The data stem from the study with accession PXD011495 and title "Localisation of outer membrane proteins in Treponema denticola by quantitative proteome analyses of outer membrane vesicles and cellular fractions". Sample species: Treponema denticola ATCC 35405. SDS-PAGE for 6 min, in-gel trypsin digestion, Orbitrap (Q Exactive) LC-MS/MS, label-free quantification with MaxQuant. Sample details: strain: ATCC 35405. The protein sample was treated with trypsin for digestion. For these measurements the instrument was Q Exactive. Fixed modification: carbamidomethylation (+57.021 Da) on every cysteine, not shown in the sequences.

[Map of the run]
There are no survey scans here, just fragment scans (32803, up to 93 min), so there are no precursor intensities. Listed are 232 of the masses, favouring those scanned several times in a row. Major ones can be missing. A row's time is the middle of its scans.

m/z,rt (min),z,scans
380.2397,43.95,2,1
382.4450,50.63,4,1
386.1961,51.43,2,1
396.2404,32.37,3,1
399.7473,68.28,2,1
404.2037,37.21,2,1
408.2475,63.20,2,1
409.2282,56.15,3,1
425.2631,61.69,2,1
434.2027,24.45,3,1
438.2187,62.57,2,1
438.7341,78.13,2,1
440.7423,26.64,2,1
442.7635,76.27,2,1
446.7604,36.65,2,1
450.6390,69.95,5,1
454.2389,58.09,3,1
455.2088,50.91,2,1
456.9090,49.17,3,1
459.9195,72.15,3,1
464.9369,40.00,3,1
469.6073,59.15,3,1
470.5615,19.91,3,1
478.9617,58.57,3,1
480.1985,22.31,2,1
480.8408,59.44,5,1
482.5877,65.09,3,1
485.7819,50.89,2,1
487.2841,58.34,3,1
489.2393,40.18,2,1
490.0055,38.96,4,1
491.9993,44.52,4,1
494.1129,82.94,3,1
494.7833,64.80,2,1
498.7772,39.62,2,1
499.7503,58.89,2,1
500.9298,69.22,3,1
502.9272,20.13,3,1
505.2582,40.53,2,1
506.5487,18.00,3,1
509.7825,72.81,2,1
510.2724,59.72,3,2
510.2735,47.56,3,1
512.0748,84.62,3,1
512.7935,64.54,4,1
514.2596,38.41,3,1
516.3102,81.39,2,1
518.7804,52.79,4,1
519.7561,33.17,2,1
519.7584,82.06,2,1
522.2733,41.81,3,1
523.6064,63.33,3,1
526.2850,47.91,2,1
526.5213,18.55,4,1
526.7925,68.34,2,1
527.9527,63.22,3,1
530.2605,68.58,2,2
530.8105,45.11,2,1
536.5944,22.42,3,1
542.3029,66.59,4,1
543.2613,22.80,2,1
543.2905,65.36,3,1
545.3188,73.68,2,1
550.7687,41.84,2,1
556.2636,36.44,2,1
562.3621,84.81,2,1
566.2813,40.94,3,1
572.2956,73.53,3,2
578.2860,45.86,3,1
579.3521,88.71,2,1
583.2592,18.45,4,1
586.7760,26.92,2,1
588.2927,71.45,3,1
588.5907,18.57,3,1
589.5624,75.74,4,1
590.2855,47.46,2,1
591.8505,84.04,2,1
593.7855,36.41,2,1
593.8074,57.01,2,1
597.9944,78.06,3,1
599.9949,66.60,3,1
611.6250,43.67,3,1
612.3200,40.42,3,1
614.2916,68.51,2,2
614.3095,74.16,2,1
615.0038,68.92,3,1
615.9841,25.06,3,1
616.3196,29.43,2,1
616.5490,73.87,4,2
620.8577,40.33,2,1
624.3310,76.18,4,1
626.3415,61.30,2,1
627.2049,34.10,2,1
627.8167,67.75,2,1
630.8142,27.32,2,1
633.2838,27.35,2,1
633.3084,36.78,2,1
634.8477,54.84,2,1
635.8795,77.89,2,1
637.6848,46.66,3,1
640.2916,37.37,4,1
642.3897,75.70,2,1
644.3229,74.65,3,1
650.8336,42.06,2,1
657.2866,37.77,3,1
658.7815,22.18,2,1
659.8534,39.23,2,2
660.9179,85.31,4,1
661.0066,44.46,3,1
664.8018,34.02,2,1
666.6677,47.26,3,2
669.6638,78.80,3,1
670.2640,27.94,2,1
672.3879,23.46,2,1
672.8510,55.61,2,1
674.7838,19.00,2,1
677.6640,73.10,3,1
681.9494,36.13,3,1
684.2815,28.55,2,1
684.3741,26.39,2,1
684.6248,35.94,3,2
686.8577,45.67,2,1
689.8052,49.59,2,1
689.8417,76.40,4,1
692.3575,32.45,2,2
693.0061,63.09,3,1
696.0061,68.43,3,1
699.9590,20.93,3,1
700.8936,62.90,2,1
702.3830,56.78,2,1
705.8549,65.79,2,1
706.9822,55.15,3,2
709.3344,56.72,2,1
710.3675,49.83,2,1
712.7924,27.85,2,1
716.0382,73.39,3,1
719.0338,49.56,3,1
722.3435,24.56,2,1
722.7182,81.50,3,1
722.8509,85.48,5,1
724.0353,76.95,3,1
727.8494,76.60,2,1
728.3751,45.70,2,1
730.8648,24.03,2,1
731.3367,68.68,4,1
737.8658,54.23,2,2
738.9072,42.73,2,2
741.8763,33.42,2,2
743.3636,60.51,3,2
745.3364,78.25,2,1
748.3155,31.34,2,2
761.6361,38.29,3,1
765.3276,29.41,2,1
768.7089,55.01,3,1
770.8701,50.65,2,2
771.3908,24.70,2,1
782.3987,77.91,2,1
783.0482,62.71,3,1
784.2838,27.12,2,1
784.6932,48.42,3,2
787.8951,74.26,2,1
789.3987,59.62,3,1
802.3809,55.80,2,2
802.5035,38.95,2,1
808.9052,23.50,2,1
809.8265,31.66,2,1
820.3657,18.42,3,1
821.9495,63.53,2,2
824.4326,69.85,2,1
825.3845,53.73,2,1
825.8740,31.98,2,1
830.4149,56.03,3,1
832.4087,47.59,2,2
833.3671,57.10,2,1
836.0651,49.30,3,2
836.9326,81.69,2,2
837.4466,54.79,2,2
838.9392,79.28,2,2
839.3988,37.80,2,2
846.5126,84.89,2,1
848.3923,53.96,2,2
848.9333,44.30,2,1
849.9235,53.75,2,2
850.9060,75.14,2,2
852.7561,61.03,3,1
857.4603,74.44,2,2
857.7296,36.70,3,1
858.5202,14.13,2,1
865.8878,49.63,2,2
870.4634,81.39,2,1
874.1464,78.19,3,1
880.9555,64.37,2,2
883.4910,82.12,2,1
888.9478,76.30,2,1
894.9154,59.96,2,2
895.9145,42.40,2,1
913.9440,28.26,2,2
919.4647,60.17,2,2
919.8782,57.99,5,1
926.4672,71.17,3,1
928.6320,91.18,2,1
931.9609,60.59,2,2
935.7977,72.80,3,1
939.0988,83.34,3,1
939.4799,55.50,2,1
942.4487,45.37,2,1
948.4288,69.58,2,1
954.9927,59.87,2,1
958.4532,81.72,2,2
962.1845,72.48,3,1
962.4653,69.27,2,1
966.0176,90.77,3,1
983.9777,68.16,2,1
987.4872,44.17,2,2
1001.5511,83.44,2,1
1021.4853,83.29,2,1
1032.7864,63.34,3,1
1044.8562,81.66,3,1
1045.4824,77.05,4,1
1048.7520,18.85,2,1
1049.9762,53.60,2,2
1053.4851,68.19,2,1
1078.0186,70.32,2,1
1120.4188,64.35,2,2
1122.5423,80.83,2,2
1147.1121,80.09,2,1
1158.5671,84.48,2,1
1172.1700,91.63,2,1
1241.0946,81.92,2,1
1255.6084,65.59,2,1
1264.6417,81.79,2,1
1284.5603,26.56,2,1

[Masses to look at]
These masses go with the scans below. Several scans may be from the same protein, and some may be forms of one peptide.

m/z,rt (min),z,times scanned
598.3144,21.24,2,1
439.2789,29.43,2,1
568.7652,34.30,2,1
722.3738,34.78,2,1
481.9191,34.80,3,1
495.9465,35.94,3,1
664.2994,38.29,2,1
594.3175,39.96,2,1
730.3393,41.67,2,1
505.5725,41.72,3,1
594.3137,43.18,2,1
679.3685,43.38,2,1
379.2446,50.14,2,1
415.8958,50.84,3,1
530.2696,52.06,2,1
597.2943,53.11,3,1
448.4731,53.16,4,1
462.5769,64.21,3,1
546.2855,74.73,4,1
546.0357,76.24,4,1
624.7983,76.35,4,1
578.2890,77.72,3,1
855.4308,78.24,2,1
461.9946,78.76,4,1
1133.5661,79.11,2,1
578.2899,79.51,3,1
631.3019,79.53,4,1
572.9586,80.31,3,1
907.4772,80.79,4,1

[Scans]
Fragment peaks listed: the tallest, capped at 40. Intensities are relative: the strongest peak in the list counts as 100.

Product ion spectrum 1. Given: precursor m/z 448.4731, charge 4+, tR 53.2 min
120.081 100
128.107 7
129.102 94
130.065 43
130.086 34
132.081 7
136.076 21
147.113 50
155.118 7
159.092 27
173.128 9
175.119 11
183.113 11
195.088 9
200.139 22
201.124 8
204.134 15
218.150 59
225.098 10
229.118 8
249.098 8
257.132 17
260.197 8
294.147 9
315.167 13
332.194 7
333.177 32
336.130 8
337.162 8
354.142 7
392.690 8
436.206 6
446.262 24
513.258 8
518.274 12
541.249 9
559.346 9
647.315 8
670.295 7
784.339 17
Proposed sequence: FKWTNIESHEWQGK as its M+1 isotope
Reliability: very strong
Assignments:
* 120.081 = imm F
* 129.102 = y1-H2O
* 130.086 = y1-NH3
* 147.113 = y1
* 159.092 = imm W
* 204.134 = y2
* 315.167 = y3-NH3
* 332.194 = y3
* 336.130 = ESH-H2O internal
* 354.142 = ESH internal
* 392.690 = y6(2+)
* 436.206 = y7(2+)
* 518.274 = y4
* 647.315 = y5

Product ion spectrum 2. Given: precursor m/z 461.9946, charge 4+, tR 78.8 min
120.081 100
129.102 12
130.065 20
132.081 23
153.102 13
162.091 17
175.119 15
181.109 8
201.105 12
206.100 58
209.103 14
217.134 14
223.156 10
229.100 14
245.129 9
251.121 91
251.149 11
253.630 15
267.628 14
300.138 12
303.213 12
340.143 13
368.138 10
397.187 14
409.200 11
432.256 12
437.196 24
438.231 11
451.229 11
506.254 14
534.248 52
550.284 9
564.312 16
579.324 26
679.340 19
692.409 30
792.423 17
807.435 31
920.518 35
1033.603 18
Proposed sequence: MFPPMAHILDLFERK
Reliability: very strong
Assignments:
* 120.081 = imm F
* 129.102 = y1-H2O
* 181.109 = AH-CO internal
* 201.105 = PM-CO internal
* 209.103 = AH internal
* 217.134 = FP-CO internal
* 223.156 = HI-CO internal
* 229.100 = PM internal
* 245.129 = FP internal
* 251.121 = a2
* 251.149 = HI internal
* 300.138 = PMA internal
* 303.213 = y2
* 340.143 = MAH internal
* 397.187 = PPMA internal
* 432.256 = y3
* 437.196 = PMAH internal
* 534.248 = PPMAH internal
* 550.284 = PMAHI internal
* 579.324 = y4
* 692.409 = y5
* 807.435 = y6
* 920.518 = y7
* 1033.603 = y8

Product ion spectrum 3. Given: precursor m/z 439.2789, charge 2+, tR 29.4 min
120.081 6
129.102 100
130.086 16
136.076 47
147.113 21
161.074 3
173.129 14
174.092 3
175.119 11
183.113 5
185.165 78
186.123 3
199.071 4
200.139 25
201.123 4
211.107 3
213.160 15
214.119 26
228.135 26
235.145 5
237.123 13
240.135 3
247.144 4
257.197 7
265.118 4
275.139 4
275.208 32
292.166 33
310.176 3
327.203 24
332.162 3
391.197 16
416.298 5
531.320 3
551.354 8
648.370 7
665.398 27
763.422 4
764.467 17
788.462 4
Proposed sequence: IVNLYKK
Reliability: very strong
Assignments:
* 129.102 = y1-H2O
* 130.086 = y1-NH3
* 136.076 = imm Y
* 147.113 = y1
* 185.165 = a2
* 186.123 = VN-CO internal
* 200.139 = NL-CO internal
* 213.160 = b2
* 214.119 = VN internal
* 228.135 = NL internal
* 257.197 = y2-H2O
* 275.208 = y2
* 292.166 = YK internal
* 310.176 = b3-NH3
* 327.203 = b3
* 391.197 = NLY internal
* 551.354 = y4
* 648.370 = y5-NH3
* 665.398 = y5
* 764.467 = y6

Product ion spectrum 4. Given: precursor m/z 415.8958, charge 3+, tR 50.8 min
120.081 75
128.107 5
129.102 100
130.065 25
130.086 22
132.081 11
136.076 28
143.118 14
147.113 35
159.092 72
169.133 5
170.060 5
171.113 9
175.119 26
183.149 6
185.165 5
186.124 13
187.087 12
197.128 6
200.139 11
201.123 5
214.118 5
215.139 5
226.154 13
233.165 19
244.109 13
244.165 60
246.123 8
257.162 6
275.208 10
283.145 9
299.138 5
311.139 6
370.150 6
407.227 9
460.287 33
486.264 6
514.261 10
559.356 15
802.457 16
Proposed sequence: IGSWGWVGGAKK
Reliability: strong
Assignments:
* 129.102 = y1-H2O
* 130.086 = y1-NH3
* 143.118 = a2
* 147.113 = y1
* 159.092 = imm W
* 171.113 = b2
* 214.118 = VGG internal
* 257.162 = GAK internal
* 275.208 = y2
* 460.287 = y5
* 559.356 = y6
* 802.457 = y8

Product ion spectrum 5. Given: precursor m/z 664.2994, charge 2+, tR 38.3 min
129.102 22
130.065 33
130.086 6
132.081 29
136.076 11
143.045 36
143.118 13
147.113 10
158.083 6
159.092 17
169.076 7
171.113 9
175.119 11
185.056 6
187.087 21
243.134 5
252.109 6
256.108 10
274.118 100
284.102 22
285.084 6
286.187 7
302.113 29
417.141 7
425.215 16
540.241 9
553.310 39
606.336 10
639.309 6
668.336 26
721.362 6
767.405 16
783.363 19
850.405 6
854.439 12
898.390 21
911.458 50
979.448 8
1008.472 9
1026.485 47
Proposed sequence: DWDGSVDSYRK
Reliability: very strong
Assignments:
* 129.102 = y1-H2O
* 130.086 = y1-NH3
* 136.076 = imm Y
* 147.113 = y1
* 159.092 = imm W
* 274.118 = a2
* 284.102 = b2-H2O
* 286.187 = y2-NH3
* 302.113 = b2
* 417.141 = b3
* 553.310 = y4
* 668.336 = y5
* 767.405 = y6
* 854.439 = y7
* 911.458 = y8
* 1008.472 = y9-H2O
* 1026.485 = y9

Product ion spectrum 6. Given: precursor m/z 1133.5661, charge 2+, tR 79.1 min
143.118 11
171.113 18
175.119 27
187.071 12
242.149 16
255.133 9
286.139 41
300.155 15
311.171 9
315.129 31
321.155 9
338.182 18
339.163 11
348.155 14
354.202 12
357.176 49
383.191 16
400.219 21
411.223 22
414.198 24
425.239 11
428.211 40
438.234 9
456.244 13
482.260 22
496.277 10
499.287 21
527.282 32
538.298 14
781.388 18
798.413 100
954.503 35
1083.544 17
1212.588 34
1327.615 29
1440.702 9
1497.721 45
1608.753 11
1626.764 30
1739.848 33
Proposed sequence: AGLDAVIEGIDEEGVPYSIYR
Reliability: very strong
Assignments:
* 143.118 = GL-CO internal
* 171.113 = GL internal
* 175.119 = y1
* 187.071 = DA internal
* 242.149 = b3
* 286.139 = GLD internal
* 300.155 = LDA internal
* 321.155 = y2-NH3
* 338.182 = y2
* 339.163 = b4-H2O
* 348.155 = PYS internal
* 357.176 = b4
* 383.191 = EGVP internal
* 400.219 = a5
* 428.211 = b5
* 499.287 = a6
* 527.282 = b6
* 538.298 = y4
* 781.388 = y6-NH3
* 798.413 = y6
* 954.503 = y8
* 1083.544 = y9
* 1212.588 = y10
* 1327.615 = y11
* 1440.702 = y12
* 1497.721 = y13
* 1608.753 = y14-H2O
* 1626.764 = y14
* 1739.848 = y15

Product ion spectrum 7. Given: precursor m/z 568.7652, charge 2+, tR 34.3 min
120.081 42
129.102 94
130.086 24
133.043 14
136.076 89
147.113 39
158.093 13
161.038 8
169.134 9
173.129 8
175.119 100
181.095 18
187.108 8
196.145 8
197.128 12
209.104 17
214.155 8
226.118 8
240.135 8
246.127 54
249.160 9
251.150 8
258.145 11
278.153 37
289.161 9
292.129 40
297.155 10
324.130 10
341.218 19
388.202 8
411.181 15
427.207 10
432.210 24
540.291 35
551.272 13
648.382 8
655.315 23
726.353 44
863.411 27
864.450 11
Proposed sequence: CIHADIHDR
Reliability: very strong
Assignments:
* 133.043 = a1
* 158.093 = y1-NH3
* 175.119 = y1
* 246.127 = a2
* 324.130 = HAD internal
* 411.181 = b3
* 427.207 = y3
* 432.210 = y7(2+)
* 540.291 = y4
* 655.315 = y5
* 726.353 = y6
* 863.411 = y7

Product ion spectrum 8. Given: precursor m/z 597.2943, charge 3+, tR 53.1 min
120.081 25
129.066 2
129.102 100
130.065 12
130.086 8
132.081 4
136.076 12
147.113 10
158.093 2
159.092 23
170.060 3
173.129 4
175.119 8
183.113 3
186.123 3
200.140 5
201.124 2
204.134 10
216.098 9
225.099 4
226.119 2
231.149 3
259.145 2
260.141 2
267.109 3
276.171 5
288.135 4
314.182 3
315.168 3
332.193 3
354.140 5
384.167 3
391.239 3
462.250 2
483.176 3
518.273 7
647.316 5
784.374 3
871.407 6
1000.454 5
Proposed sequence: FKWTNIESHEWQGK
Reliability: very strong
Assignments:
* 120.081 = imm F
* 129.102 = y1-H2O
* 130.086 = y1-NH3
* 147.113 = y1
* 159.092 = imm W
* 186.123 = y2-H2O
* 204.134 = y2
* 259.145 = b2-NH3
* 276.171 = b2
* 314.182 = y3-H2O
* 315.168 = y3-NH3
* 332.193 = y3
* 354.140 = ESH internal
* 462.250 = b3
* 518.273 = y4
* 647.316 = y5
* 784.374 = y6
* 871.407 = y7
* 1000.454 = y8

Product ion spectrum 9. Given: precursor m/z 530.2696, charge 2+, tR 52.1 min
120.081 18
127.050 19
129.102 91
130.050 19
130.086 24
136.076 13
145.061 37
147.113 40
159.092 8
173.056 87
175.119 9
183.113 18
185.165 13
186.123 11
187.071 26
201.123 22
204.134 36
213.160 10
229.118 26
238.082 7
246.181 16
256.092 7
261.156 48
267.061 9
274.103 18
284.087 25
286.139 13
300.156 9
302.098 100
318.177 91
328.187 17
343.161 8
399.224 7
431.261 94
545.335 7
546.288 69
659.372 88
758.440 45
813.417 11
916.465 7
Proposed sequence: DGEVLDLGGGK
Reliability: very strong
Assignments:
* 129.102 = y1-H2O
* 130.086 = y1-NH3
* 145.061 = a2
* 147.113 = y1
* 173.056 = b2
* 185.165 = VL-CO internal
* 186.123 = y2-H2O
* 187.071 = GE internal
* 201.123 = EV-CO internal
* 204.134 = y2
* 213.160 = VL internal
* 229.118 = EV internal
* 261.156 = y3
* 274.103 = a3
* 284.087 = b3-H2O
* 286.139 = GEV internal
* 302.098 = b3
* 318.177 = y4
* 328.187 = VLD internal
* 343.161 = DLGG internal
* 399.224 = GEVL internal
* 431.261 = y5
* 546.288 = y6
* 659.372 = y7
* 758.440 = y8

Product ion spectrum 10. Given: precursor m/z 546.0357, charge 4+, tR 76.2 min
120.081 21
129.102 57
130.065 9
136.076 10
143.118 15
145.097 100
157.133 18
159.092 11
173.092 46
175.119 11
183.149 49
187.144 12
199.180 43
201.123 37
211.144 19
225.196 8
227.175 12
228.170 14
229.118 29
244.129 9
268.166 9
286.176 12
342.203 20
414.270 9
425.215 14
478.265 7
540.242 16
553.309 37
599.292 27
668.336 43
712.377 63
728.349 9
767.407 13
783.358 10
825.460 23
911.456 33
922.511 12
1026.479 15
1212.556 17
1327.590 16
Compared with scan 5, this peptide measures about 853.53 Da heavier. Recurring here: scan 5's y4, y5, y6, y8 and y9.
Proposed sequence: TALIDIVKDWDGSVDSYRK
Reliability: very strong
Assignments:
* 129.102 = y1-H2O
* 136.076 = imm Y
* 145.097 = a2
* 159.092 = imm W
* 173.092 = b2
* 244.129 = GSV internal
* 268.166 = b3-H2O
* 286.176 = b3
* 342.203 = LID internal
* 553.309 = y4
* 668.336 = y5
* 728.349 = y12(2+)
* 767.407 = y6
* 911.456 = y8
* 1026.479 = y9
* 1212.556 = y10
* 1327.590 = y11

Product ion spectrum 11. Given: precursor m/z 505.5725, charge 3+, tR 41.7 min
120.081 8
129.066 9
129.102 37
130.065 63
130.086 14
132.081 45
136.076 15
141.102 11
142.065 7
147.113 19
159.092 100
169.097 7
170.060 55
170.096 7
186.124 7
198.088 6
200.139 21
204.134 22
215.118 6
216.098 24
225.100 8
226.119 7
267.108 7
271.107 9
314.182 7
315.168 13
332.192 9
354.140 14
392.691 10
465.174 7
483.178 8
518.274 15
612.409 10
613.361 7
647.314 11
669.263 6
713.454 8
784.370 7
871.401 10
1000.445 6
Relative to scan 8, this peptide measures about 275.17 Da lighter. Shared peaks include that scan's y1, y2, y3, y4, y5, y6, y7 and y8.
Proposed sequence: WTNIESHEWQGK
Reliability: very strong
Assignments:
* 129.102 = y1-H2O
* 130.086 = y1-NH3
* 147.113 = y1
* 159.092 = imm W
* 186.124 = y2-H2O
* 204.134 = y2
* 314.182 = y3-H2O
* 315.168 = y3-NH3
* 332.192 = y3
* 354.140 = ESH internal
* 392.691 = y6(2+)
* 518.274 = y4
* 647.314 = y5
* 784.370 = y6
* 871.401 = y7
* 1000.445 = y8

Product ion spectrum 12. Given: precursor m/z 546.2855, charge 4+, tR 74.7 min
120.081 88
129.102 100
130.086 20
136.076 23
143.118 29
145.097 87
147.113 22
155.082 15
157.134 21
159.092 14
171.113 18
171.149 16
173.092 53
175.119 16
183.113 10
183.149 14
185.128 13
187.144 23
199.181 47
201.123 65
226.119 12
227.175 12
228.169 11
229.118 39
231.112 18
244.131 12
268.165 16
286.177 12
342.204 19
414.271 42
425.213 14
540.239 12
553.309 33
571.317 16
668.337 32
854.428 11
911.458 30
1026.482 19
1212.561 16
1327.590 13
Proposed sequence: TALIDIVKDWDGSVDSYRK as its M+1 isotope
Reliability: very strong
Assignments:
* 129.102 = y1-H2O
* 130.086 = y1-NH3
* 136.076 = imm Y
* 145.097 = a2
* 147.113 = y1
* 155.082 = b2-H2O
* 159.092 = imm W
* 173.092 = b2
* 226.119 = GSV-H2O internal
* 244.131 = GSV internal
* 268.165 = b3-H2O
* 286.177 = b3
* 342.204 = LID internal
* 553.309 = y4
* 668.337 = y5
* 911.458 = y8
* 1026.482 = y9
* 1212.561 = y10
* 1327.590 = y11

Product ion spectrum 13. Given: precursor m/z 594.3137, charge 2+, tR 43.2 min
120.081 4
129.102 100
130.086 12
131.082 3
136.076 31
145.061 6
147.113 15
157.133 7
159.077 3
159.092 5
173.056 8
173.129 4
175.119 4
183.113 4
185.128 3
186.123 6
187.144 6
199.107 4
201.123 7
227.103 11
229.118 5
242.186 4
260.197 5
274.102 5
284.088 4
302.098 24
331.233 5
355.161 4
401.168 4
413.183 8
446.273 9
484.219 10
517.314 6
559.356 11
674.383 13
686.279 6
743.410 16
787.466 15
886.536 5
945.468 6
Compared with scan 9, the neutral mass is about 128.09 Da heavier. The peaks in common include scan 9's b2, b3 and y1. Moved by the same mass: scan 9's y4 to 446.273 (y5 here), y5 to 559.356 (y6 here), y6 to 674.383 (y7 here), y7 to 787.466 (y8 here), y8 to 886.536 (y9 here).
Proposed sequence: DGEVLDLGGGKK
Reliability: strong
Assignments:
* 129.102 = y1-H2O
* 130.086 = y1-NH3
* 145.061 = a2
* 147.113 = y1
* 173.056 = b2
* 274.102 = a3
* 284.088 = b3-H2O
* 302.098 = b3
* 401.168 = b4
* 446.273 = y5
* 559.356 = y6
* 674.383 = y7
* 787.466 = y8
* 886.536 = y9

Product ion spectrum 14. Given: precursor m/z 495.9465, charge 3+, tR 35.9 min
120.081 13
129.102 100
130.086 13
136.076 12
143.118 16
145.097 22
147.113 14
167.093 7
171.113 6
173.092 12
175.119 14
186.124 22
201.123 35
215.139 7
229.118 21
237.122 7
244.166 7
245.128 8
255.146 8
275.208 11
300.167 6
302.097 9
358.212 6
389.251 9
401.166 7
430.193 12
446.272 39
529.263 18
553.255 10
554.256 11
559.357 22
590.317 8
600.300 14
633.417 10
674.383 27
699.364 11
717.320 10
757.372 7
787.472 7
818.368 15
Relative to scan 13, the neutral mass is about 298.20 Da heavier. Recurring here: that scan's y1, y5, y6, y7 and y8. Moved by the same mass: that scan's b3 to 600.300 (b6 here), b4 to 699.364 (b7 here).
Proposed sequence: AVKDGEVLDLGGGKK
Reliability: very strong
Assignments:
* 129.102 = y1-H2O
* 130.086 = y1-NH3
* 143.118 = a2
* 147.113 = y1
* 171.113 = b2
* 275.208 = y2
* 300.167 = GGGK internal
* 302.097 = DGE internal
* 389.251 = y4
* 401.166 = DGEV internal
* 430.193 = KDGE internal
* 446.272 = y5
* 559.357 = y6
* 600.300 = b6
* 674.383 = y7
* 699.364 = b7
* 787.472 = y8

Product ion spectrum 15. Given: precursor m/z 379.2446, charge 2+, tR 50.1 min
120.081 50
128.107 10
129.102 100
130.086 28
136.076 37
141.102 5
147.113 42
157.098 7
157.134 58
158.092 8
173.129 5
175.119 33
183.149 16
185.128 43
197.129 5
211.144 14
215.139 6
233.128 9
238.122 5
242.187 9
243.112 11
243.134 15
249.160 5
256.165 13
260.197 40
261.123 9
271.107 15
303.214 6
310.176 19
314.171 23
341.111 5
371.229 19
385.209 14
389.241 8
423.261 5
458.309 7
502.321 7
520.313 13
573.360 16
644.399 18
Proposed sequence: LAALELK
Reliability: very strong
Assignments:
* 129.102 = y1-H2O
* 130.086 = y1-NH3
* 147.113 = y1
* 157.134 = a2
* 185.128 = b2
* 242.187 = y2-H2O
* 256.165 = b3
* 260.197 = y2
* 314.171 = ALE internal
* 371.229 = y3-H2O
* 385.209 = AALE internal
* 389.241 = y3
* 502.321 = y4
* 573.360 = y5
* 644.399 = y6

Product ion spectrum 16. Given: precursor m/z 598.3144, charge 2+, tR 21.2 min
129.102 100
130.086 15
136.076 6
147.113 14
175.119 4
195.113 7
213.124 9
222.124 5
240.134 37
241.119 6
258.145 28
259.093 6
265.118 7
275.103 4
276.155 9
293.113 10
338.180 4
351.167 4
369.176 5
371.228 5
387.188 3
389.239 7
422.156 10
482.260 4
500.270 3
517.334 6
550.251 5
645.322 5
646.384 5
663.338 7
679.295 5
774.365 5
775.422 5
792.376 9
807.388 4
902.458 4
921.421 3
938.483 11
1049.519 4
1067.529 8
Proposed sequence: KEYEEKIEK
Reliability: very strong
Assignments:
* 129.102 = y1-H2O
* 130.086 = y1-NH3
* 136.076 = imm Y
* 147.113 = y1
* 240.134 = b2-H2O
* 241.119 = b2-NH3
* 258.145 = b2
* 259.093 = EE internal
* 265.118 = EY-CO internal
* 275.103 = EY-H2O internal
* 276.155 = y2
* 293.113 = EY internal
* 369.176 = EEK-H2O internal
* 371.228 = y3-H2O
* 387.188 = EEK internal
* 389.239 = y3
* 422.156 = EYE internal
* 500.270 = EEKI internal
* 517.334 = y4
* 550.251 = b4
* 679.295 = b5
* 775.422 = y6
* 807.388 = b6
* 902.458 = b7-H2O
* 938.483 = y7
* 1049.519 = b8
* 1067.529 = y8

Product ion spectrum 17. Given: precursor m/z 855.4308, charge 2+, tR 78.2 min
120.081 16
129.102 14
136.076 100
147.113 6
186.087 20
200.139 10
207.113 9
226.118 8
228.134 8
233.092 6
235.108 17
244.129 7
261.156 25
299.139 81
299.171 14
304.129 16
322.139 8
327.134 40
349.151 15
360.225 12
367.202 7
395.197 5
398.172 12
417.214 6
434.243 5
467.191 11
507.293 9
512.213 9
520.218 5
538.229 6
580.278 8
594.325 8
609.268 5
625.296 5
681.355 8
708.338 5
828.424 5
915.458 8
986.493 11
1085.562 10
Proposed sequence: YYANIVASFSSFVNK
Reliability: very strong
Assignments:
* 120.081 = imm F
* 129.102 = y1-H2O
* 136.076 = imm Y
* 147.113 = y1
* 186.087 = AN internal
* 200.139 = NI-CO internal
* 207.113 = YA-CO internal
* 228.134 = NI internal
* 235.108 = YA internal
* 244.129 = y2-NH3
* 261.156 = y2
* 299.139 = a2
* 299.171 = ANI internal
* 304.129 = SFS-H2O internal
* 322.139 = SFS internal
* 327.134 = b2
* 349.151 = YAN internal
* 360.225 = y3
* 398.172 = b3
* 507.293 = y4
* 512.213 = b4
* 594.325 = y5
* 625.296 = b5
* 681.355 = y6
* 828.424 = y7
* 915.458 = y8
* 986.493 = y9
* 1085.562 = y10

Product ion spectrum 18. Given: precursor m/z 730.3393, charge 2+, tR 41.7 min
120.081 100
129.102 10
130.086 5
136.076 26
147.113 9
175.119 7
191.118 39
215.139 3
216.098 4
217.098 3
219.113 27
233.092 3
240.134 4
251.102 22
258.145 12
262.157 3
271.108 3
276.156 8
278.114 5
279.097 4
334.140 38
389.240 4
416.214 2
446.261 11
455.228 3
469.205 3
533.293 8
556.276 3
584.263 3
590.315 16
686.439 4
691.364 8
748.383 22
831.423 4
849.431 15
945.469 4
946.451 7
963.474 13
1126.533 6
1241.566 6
Proposed sequence: FADYNTGTGSGLEK
Reliability: very strong
Assignments:
* 120.081 = imm F
* 129.102 = y1-H2O
* 130.086 = y1-NH3
* 136.076 = imm Y
* 147.113 = y1
* 191.118 = a2
* 216.098 = NT internal
* 219.113 = b2
* 251.102 = DY-CO internal
* 258.145 = y2-H2O
* 276.156 = y2
* 278.114 = YN internal
* 279.097 = DY internal
* 334.140 = b3
* 389.240 = y3
* 416.214 = y9-H2O(2+)
* 446.261 = y4
* 533.293 = y5
* 590.315 = y6
* 691.364 = y7
* 748.383 = y8
* 831.423 = y9-H2O
* 849.431 = y9
* 945.469 = y10-H2O
* 946.451 = y10-NH3
* 963.474 = y10
* 1126.533 = y11
* 1241.566 = y12

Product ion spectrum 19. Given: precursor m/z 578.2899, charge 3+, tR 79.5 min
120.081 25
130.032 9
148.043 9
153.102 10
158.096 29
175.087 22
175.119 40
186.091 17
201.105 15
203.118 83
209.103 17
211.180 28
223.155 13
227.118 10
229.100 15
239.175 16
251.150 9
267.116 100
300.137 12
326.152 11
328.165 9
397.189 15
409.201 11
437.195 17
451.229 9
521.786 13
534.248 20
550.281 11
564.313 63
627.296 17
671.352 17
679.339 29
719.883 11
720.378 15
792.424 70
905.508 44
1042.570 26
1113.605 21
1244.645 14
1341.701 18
Proposed sequence: M(ox)FPPMAHILDLFER
Reliability: very strong
Assignments:
* 120.081 = imm F
* 175.119 = y1
* 201.105 = PM-CO internal
* 209.103 = AH internal
* 223.155 = HI-CO internal
* 229.100 = PM internal
* 251.150 = HI internal
* 267.116 = a2
* 300.137 = PMA internal
* 326.152 = PPM internal
* 328.165 = b3-CH4SO
* 397.189 = PPMA internal
* 437.195 = PMAH internal
* 451.229 = y3
* 521.786 = y8(2+)
* 534.248 = PPMAH internal
* 550.281 = PMAHI internal
* 564.313 = y4
* 627.296 = b6-CH4SO
* 671.352 = y11(2+)
* 679.339 = y5
* 719.883 = y12(2+)
* 720.378 = y12(2+) isotope
* 792.424 = y6
* 905.508 = y7
* 1042.570 = y8
* 1113.605 = y9
* 1244.645 = y10
* 1341.701 = y11

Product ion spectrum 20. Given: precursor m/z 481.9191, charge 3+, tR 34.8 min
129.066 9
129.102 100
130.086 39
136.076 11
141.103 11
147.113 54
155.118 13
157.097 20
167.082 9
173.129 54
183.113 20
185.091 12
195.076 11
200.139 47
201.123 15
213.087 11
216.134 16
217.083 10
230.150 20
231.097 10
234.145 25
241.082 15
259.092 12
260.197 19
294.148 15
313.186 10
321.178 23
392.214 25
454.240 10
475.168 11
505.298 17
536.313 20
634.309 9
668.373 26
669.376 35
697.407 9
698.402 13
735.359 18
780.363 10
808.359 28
Proposed sequence: EENPRAEILASSK
Reliability: very strong
Assignments:
* 129.102 = y1-H2O
* 130.086 = y1-NH3
* 147.113 = y1
* 216.134 = y2-H2O
* 231.097 = a2
* 234.145 = y2
* 241.082 = b2-H2O
* 259.092 = b2
* 321.178 = y3
* 392.214 = y4
* 454.240 = PRAE internal
* 505.298 = y5
* 536.313 = y10(2+)
* 808.359 = b7-H2O

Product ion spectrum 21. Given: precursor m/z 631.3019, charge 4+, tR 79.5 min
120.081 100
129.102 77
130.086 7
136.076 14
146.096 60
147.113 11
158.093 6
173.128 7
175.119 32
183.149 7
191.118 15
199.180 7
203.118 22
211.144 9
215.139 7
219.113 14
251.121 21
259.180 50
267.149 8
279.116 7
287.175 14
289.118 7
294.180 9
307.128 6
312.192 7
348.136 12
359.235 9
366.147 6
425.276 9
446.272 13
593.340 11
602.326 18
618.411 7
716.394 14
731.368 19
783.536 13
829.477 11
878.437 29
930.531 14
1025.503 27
Proposed sequence: (+26)-IFDDQHTEDELKFFENEALR
Reliability: very weak
Assignments:
* 120.081 = imm F
* 158.093 = y1-NH3
* 175.119 = y1
* 259.180 = a2
* 287.175 = b2
* 602.326 = y5
* 731.368 = y6
* 878.437 = y7
* 1025.503 = y8

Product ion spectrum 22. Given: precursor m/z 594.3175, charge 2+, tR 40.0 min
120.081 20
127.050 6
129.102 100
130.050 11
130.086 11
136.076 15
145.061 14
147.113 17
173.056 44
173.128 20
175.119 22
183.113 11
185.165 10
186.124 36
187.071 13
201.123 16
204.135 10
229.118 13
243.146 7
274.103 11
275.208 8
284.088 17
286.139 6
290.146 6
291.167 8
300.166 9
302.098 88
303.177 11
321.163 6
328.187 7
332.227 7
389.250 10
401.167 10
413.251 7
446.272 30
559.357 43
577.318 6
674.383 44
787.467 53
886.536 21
The same precursor as scan 13, but 3 min earlier. The peaks in common include scan 13's b3, b4, y1, y5, y6, y7, y8 and y9.
Proposed sequence: DGEVLDLGGGKK
Reliability: very strong
Assignments:
* 129.102 = y1-H2O
* 130.086 = y1-NH3
* 145.061 = a2
* 147.113 = y1
* 173.056 = b2
* 186.124 = GK internal
* 187.071 = GE internal
* 201.123 = EV-CO internal
* 229.118 = EV internal
* 243.146 = GGK internal
* 274.103 = a3
* 275.208 = y2
* 284.088 = b3-H2O
* 286.139 = GEV internal
* 300.166 = GGGK internal
* 302.098 = b3
* 328.187 = VLD internal
* 332.227 = y3
* 389.250 = y4
* 401.167 = b4
* 446.272 = y5
* 559.357 = y6
* 674.383 = y7
* 787.467 = y8
* 886.536 = y9

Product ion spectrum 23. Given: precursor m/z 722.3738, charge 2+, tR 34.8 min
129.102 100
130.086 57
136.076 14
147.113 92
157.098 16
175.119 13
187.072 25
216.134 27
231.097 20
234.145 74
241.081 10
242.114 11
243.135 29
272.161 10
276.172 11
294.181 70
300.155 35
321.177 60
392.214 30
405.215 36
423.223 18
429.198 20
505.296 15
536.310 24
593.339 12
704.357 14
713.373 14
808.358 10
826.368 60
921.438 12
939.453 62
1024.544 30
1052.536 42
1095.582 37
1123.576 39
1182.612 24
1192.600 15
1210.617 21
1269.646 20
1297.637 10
The same neutral mass as scan 20, in a different charge state and at about the same time. Shared peaks include that scan's y1, y2, y3, y4, y5 and y10(2+).
Proposed sequence: EENPRAEILASSK
Reliability: very strong
Assignments:
* 129.102 = y1-H2O
* 130.086 = y1-NH3
* 147.113 = y1
* 216.134 = y2-H2O
* 231.097 = a2
* 234.145 = y2
* 241.081 = b2-H2O
* 243.135 = EI internal
* 272.161 = LAS internal
* 321.177 = y3
* 392.214 = y4
* 505.296 = y5
* 536.310 = y10(2+)
* 593.339 = y11(2+)
* 713.373 = precursor-H2O(2+)
* 808.358 = b7-H2O
* 826.368 = b7
* 921.438 = b8-H2O
* 939.453 = b8
* 1024.544 = a9
* 1052.536 = b9
* 1095.582 = a10
* 1123.576 = b10
* 1182.612 = a11
* 1192.600 = b11-H2O
* 1210.617 = b11
* 1269.646 = a12
* 1297.637 = b12

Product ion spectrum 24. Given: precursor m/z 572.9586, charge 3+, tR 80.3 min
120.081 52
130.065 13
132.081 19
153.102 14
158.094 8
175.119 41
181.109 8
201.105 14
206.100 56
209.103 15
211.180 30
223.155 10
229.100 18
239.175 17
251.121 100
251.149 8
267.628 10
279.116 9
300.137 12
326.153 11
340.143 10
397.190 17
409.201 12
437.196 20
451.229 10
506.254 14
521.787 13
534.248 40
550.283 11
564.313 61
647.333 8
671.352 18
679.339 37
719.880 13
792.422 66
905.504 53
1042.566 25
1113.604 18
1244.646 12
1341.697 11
Relative to scan 19, the neutral mass is about 15.99 Da lighter. Recurring here: scan 19's y7, y8, y8(2+), y9, y10, y11, y11(2+) and y12(2+).
Proposed sequence: MFPPMAHILDLFER
Reliability: very strong
Assignments:
* 120.081 = imm F
* 158.094 = y1-NH3
* 175.119 = y1
* 181.109 = AH-CO internal
* 201.105 = PM-CO internal
* 209.103 = AH internal
* 223.155 = HI-CO internal
* 229.100 = PM internal
* 251.121 = a2
* 251.149 = HI internal
* 279.116 = b2
* 300.137 = PMA internal
* 326.153 = PPM internal
* 340.143 = MAH internal
* 397.190 = PPMA internal
* 437.196 = PMAH internal
* 451.229 = y3
* 521.787 = y8(2+)
* 534.248 = PPMAH internal
* 550.283 = PMAHI internal
* 564.313 = y4
* 647.333 = PPMAHI internal
* 671.352 = y11(2+)
* 679.339 = y5
* 719.880 = y12(2+)
* 792.422 = y6
* 905.504 = y7
* 1042.566 = y8
* 1113.604 = y9
* 1244.646 = y10
* 1341.697 = y11

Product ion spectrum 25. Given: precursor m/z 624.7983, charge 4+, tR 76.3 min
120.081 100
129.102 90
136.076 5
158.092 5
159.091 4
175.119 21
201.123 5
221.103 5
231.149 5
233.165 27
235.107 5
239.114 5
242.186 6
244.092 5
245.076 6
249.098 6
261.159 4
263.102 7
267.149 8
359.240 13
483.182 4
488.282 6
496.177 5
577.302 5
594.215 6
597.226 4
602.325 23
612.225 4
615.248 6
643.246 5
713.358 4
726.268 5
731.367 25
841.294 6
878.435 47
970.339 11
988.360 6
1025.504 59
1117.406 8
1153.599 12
Proposed sequence: IFDDQHTEDELKFFENEALR
Reliability: strong
Assignments:
* 120.081 = imm F
* 158.092 = y1-NH3
* 175.119 = y1
* 221.103 = HT-H2O internal
* 233.165 = a2
* 235.107 = FD-CO internal
* 239.114 = HT internal
* 242.186 = LK internal
* 244.092 = DQ internal
* 245.076 = ED internal
* 261.159 = b2
* 263.102 = FD internal
* 359.240 = y3
* 483.182 = HTED internal
* 488.282 = y4
* 496.177 = DDQH internal
* 577.302 = y9(2+)
* 602.325 = y5
* 713.358 = y6-H2O
* 731.367 = y6
* 878.435 = y7
* 1025.504 = y8
* 1153.599 = y9

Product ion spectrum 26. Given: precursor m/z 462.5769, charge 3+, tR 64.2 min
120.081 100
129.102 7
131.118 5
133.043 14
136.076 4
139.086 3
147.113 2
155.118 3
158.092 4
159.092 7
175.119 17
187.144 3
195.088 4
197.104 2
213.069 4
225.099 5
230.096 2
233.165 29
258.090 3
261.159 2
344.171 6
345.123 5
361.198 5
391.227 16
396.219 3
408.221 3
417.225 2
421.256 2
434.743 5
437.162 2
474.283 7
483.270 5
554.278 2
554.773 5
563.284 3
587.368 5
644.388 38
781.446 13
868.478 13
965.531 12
Proposed sequence: FICPSHGLLWR
Reliability: very strong
Assignments:
* 120.081 = imm F
* 133.043 = imm C(cam)
* 158.092 = y1-NH3
* 159.092 = imm W
* 175.119 = y1
* 195.088 = HG internal
* 197.104 = SH-CO internal
* 225.099 = SH internal
* 230.096 = CP-CO internal
* 233.165 = a2
* 258.090 = CP internal
* 261.159 = b2
* 344.171 = y2-NH3
* 345.123 = CPS internal
* 361.198 = y2
* 391.227 = y6(2+)
* 421.256 = HGLL internal
* 434.743 = y7(2+)
* 474.283 = y3
* 483.270 = y8(2+)
* 554.278 = y9-H2O(2+)
* 554.773 = y9-NH3(2+)
* 563.284 = y9(2+)
* 587.368 = y4
* 644.388 = y5
* 781.446 = y6
* 868.478 = y7
* 965.531 = y8

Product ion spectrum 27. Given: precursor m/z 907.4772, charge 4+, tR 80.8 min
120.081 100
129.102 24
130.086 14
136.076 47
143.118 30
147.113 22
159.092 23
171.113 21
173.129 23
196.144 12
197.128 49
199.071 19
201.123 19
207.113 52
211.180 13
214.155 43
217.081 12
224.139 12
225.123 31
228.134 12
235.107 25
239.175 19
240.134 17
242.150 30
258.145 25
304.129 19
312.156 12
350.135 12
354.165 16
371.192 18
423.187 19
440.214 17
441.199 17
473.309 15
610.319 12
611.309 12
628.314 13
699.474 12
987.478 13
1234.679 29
Proposed sequence: QLESIGLSFSSFDYVILNHLEPDHADLINLVK
Reliability: weak
Assignments:
* 120.081 = imm F
* 129.102 = y1-H2O
* 130.086 = y1-NH3
* 136.076 = imm Y
* 143.118 = IG-CO internal
* 147.113 = y1
* 171.113 = IG internal
* 173.129 = SI-CO internal
* 199.071 = ES-H2O internal
* 201.123 = SI internal
* 207.113 = SF-CO internal
* 214.155 = a2
* 217.081 = ES internal
* 224.139 = b2-H2O
* 225.123 = b2-NH3
* 228.134 = LN internal
* 235.107 = SF internal
* 240.134 = SIG-H2O internal
* 242.150 = b2
* 258.145 = SIG internal
* 350.135 = SFD internal
* 354.165 = b3-NH3
* 371.192 = b3
* 440.214 = b4-H2O
* 441.199 = b4-NH3
* 473.309 = y4
* 610.319 = b6-H2O
* 611.309 = b6-NH3
* 699.474 = y6
* 1234.679 = y11

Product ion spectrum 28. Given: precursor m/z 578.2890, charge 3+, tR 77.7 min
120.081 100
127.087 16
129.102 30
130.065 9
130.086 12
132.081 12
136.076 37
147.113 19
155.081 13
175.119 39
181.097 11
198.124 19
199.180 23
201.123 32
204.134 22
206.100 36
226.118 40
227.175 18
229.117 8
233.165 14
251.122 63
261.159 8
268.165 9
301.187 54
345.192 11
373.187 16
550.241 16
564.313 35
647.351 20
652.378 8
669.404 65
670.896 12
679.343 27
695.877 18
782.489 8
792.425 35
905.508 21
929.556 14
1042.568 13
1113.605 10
The same precursor as scan 19, but 2 min earlier. A modification may sit on another residue here, which would move the fragments between the two sites. Shared peaks include scan 19's y1, y4, y5, y6, y7, y8 and y9.
Proposed sequence: MFPPM(ox)AHILDLFER
Reliability: moderate
Other candidates: M(ox)FPPMAHILDLFER (very weak)
Positional isomers that this scan does not fully resolve.
Assignments for the leading candidate:
* 120.081 = imm F
* 175.119 = y1
* 226.118 = y3(2+)
* 251.122 = a2
* 550.241 = PPM(ox)AH internal
* 564.313 = y4
* 679.343 = y5
* 792.425 = y6
* 905.508 = y7
* 1042.568 = y8
* 1113.605 = y9

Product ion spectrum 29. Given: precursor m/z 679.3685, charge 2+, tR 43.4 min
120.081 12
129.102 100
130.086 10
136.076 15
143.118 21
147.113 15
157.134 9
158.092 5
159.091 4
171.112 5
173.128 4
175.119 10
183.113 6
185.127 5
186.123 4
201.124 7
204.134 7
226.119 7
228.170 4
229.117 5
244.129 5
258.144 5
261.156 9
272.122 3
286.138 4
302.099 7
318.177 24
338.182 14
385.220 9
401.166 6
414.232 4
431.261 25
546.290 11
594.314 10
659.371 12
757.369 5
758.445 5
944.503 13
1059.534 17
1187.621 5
Against scan 14, this peptide measures about 128.10 Da lighter. Shared peaks include that scan's b2 and y1. Moved by the same mass: that scan's y4 to 261.156 (y3 here), y5 to 318.177 (y4 here), y6 to 431.261 (y5 here), y7 to 546.290 (y6 here), y8 to 659.371 (y7 here).
Proposed sequence: AVKDGEVLDLGGGK
Reliability: very strong
Assignments:
* 129.102 = y1-H2O
* 130.086 = y1-NH3
* 143.118 = a2
* 147.113 = y1
* 171.112 = b2
* 186.123 = y2-H2O
* 201.124 = EV-CO internal
* 204.134 = y2
* 228.170 = VK internal
* 229.117 = EV internal
* 244.129 = y3-NH3
* 261.156 = y3
* 286.138 = GEV internal
* 302.099 = DGE internal
* 318.177 = y4
* 401.166 = DGEV internal
* 414.232 = b4
* 431.261 = y5
* 546.290 = y6
* 594.314 = y12(2+)
* 659.371 = y7
* 758.445 = y8
* 944.503 = y10
* 1059.534 = y11
* 1187.621 = y12

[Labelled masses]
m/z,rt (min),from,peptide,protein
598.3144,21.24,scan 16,KEYEEKIEK,Metallo-beta-lactamase family protein (Q73NS4)
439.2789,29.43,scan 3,IVNLYKK,Metallo-beta-lactamase family protein (Q73NS4)
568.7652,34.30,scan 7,CIHADIHDR,Metallo-beta-lactamase family protein (Q73NS4)
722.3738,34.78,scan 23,EENPRAEILASSK,Metallo-beta-lactamase family protein (Q73NS4)
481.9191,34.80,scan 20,EENPRAEILASSK,Metallo-beta-lactamase family protein (Q73NS4)
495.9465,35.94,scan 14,AVKDGEVLDLGGGKK,Metallo-beta-lactamase family protein (Q73NS4)
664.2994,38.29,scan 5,DWDGSVDSYRK,Metallo-beta-lactamase family protein (Q73NS4)
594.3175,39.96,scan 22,DGEVLDLGGGKK,Metallo-beta-lactamase family protein (Q73NS4)
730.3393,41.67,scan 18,FADYNTGTGSGLEK,Metallo-beta-lactamase family protein (Q73NS4)
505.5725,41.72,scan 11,WTNIESHEWQGK,Metallo-beta-lactamase family protein (Q73NS4)
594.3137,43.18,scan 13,DGEVLDLGGGKK,Metallo-beta-lactamase family protein (Q73NS4)
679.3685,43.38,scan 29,AVKDGEVLDLGGGK,Metallo-beta-lactamase family protein (Q73NS4)
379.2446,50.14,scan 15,LAALELK,Metallo-beta-lactamase family protein (Q73NS4)
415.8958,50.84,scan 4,IGSWGWVGGAKK,Metallo-beta-lactamase family protein (Q73NS4)
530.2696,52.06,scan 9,DGEVLDLGGGK,Metallo-beta-lactamase family protein (Q73NS4)
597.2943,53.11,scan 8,FKWTNIESHEWQGK,Metallo-beta-lactamase family protein (Q73NS4)
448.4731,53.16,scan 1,FKWTNIESHEWQGK as its M+1 isotope,Metallo-beta-lactamase family protein (Q73NS4)
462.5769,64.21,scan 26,FICPSHGLLWR,Metallo-beta-lactamase family protein (Q73NS4)
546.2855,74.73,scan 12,TALIDIVKDWDGSVDSYRK as its M+1 isotope,Metallo-beta-lactamase family protein (Q73NS4)
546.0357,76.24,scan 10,TALIDIVKDWDGSVDSYRK,Metallo-beta-lactamase family protein (Q73NS4)
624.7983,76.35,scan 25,IFDDQHTEDELKFFENEALR,Metallo-beta-lactamase family protein (Q73NS4)
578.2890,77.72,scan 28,MFPPM(ox)AHILDLFER (site uncertain),Metallo-beta-lactamase family protein (Q73NS4)
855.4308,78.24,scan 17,YYANIVASFSSFVNK,Metallo-beta-lactamase family protein (Q73NS4)
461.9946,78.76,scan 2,MFPPMAHILDLFERK,Metallo-beta-lactamase family protein (Q73NS4)
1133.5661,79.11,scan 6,AGLDAVIEGIDEEGVPYSIYR,Metallo-beta-lactamase family protein (Q73NS4)
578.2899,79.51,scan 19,M(ox)FPPMAHILDLFER,Metallo-beta-lactamase family protein (Q73NS4)
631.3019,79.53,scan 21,(+26)-IFDDQHTEDELKFFENEALR (only a guess),"Metallo-beta-lactamase family protein (Q73NS4), if the peptide is right"
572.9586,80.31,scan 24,MFPPMAHILDLFER,Metallo-beta-lactamase family protein (Q73NS4)
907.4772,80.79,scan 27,QLESIGLSFSSFDYVILNHLEPDHADLINLVK (uncertain),"Metallo-beta-lactamase family protein (Q73NS4), if the peptide is right"

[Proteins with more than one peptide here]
- Scans 1, 2, 3, 4, 5, 6, 7, 8, 9, 10, 11, 12, 13, 14, 15, 16, 17, 18, 19, 20, 22, 23, 24, 25, 26, 28 and 29: 21 peptides of Metallo-beta-lactamase family protein (TDE_1078, Q73NS4). These scans cover residues 12-20, 46-64, 97-109, 126-140, 181-215, 220-237, 243-263, 278-298, 328-342 and 352-385 of its 408 residues. Scans 21 and 27 may belong here too.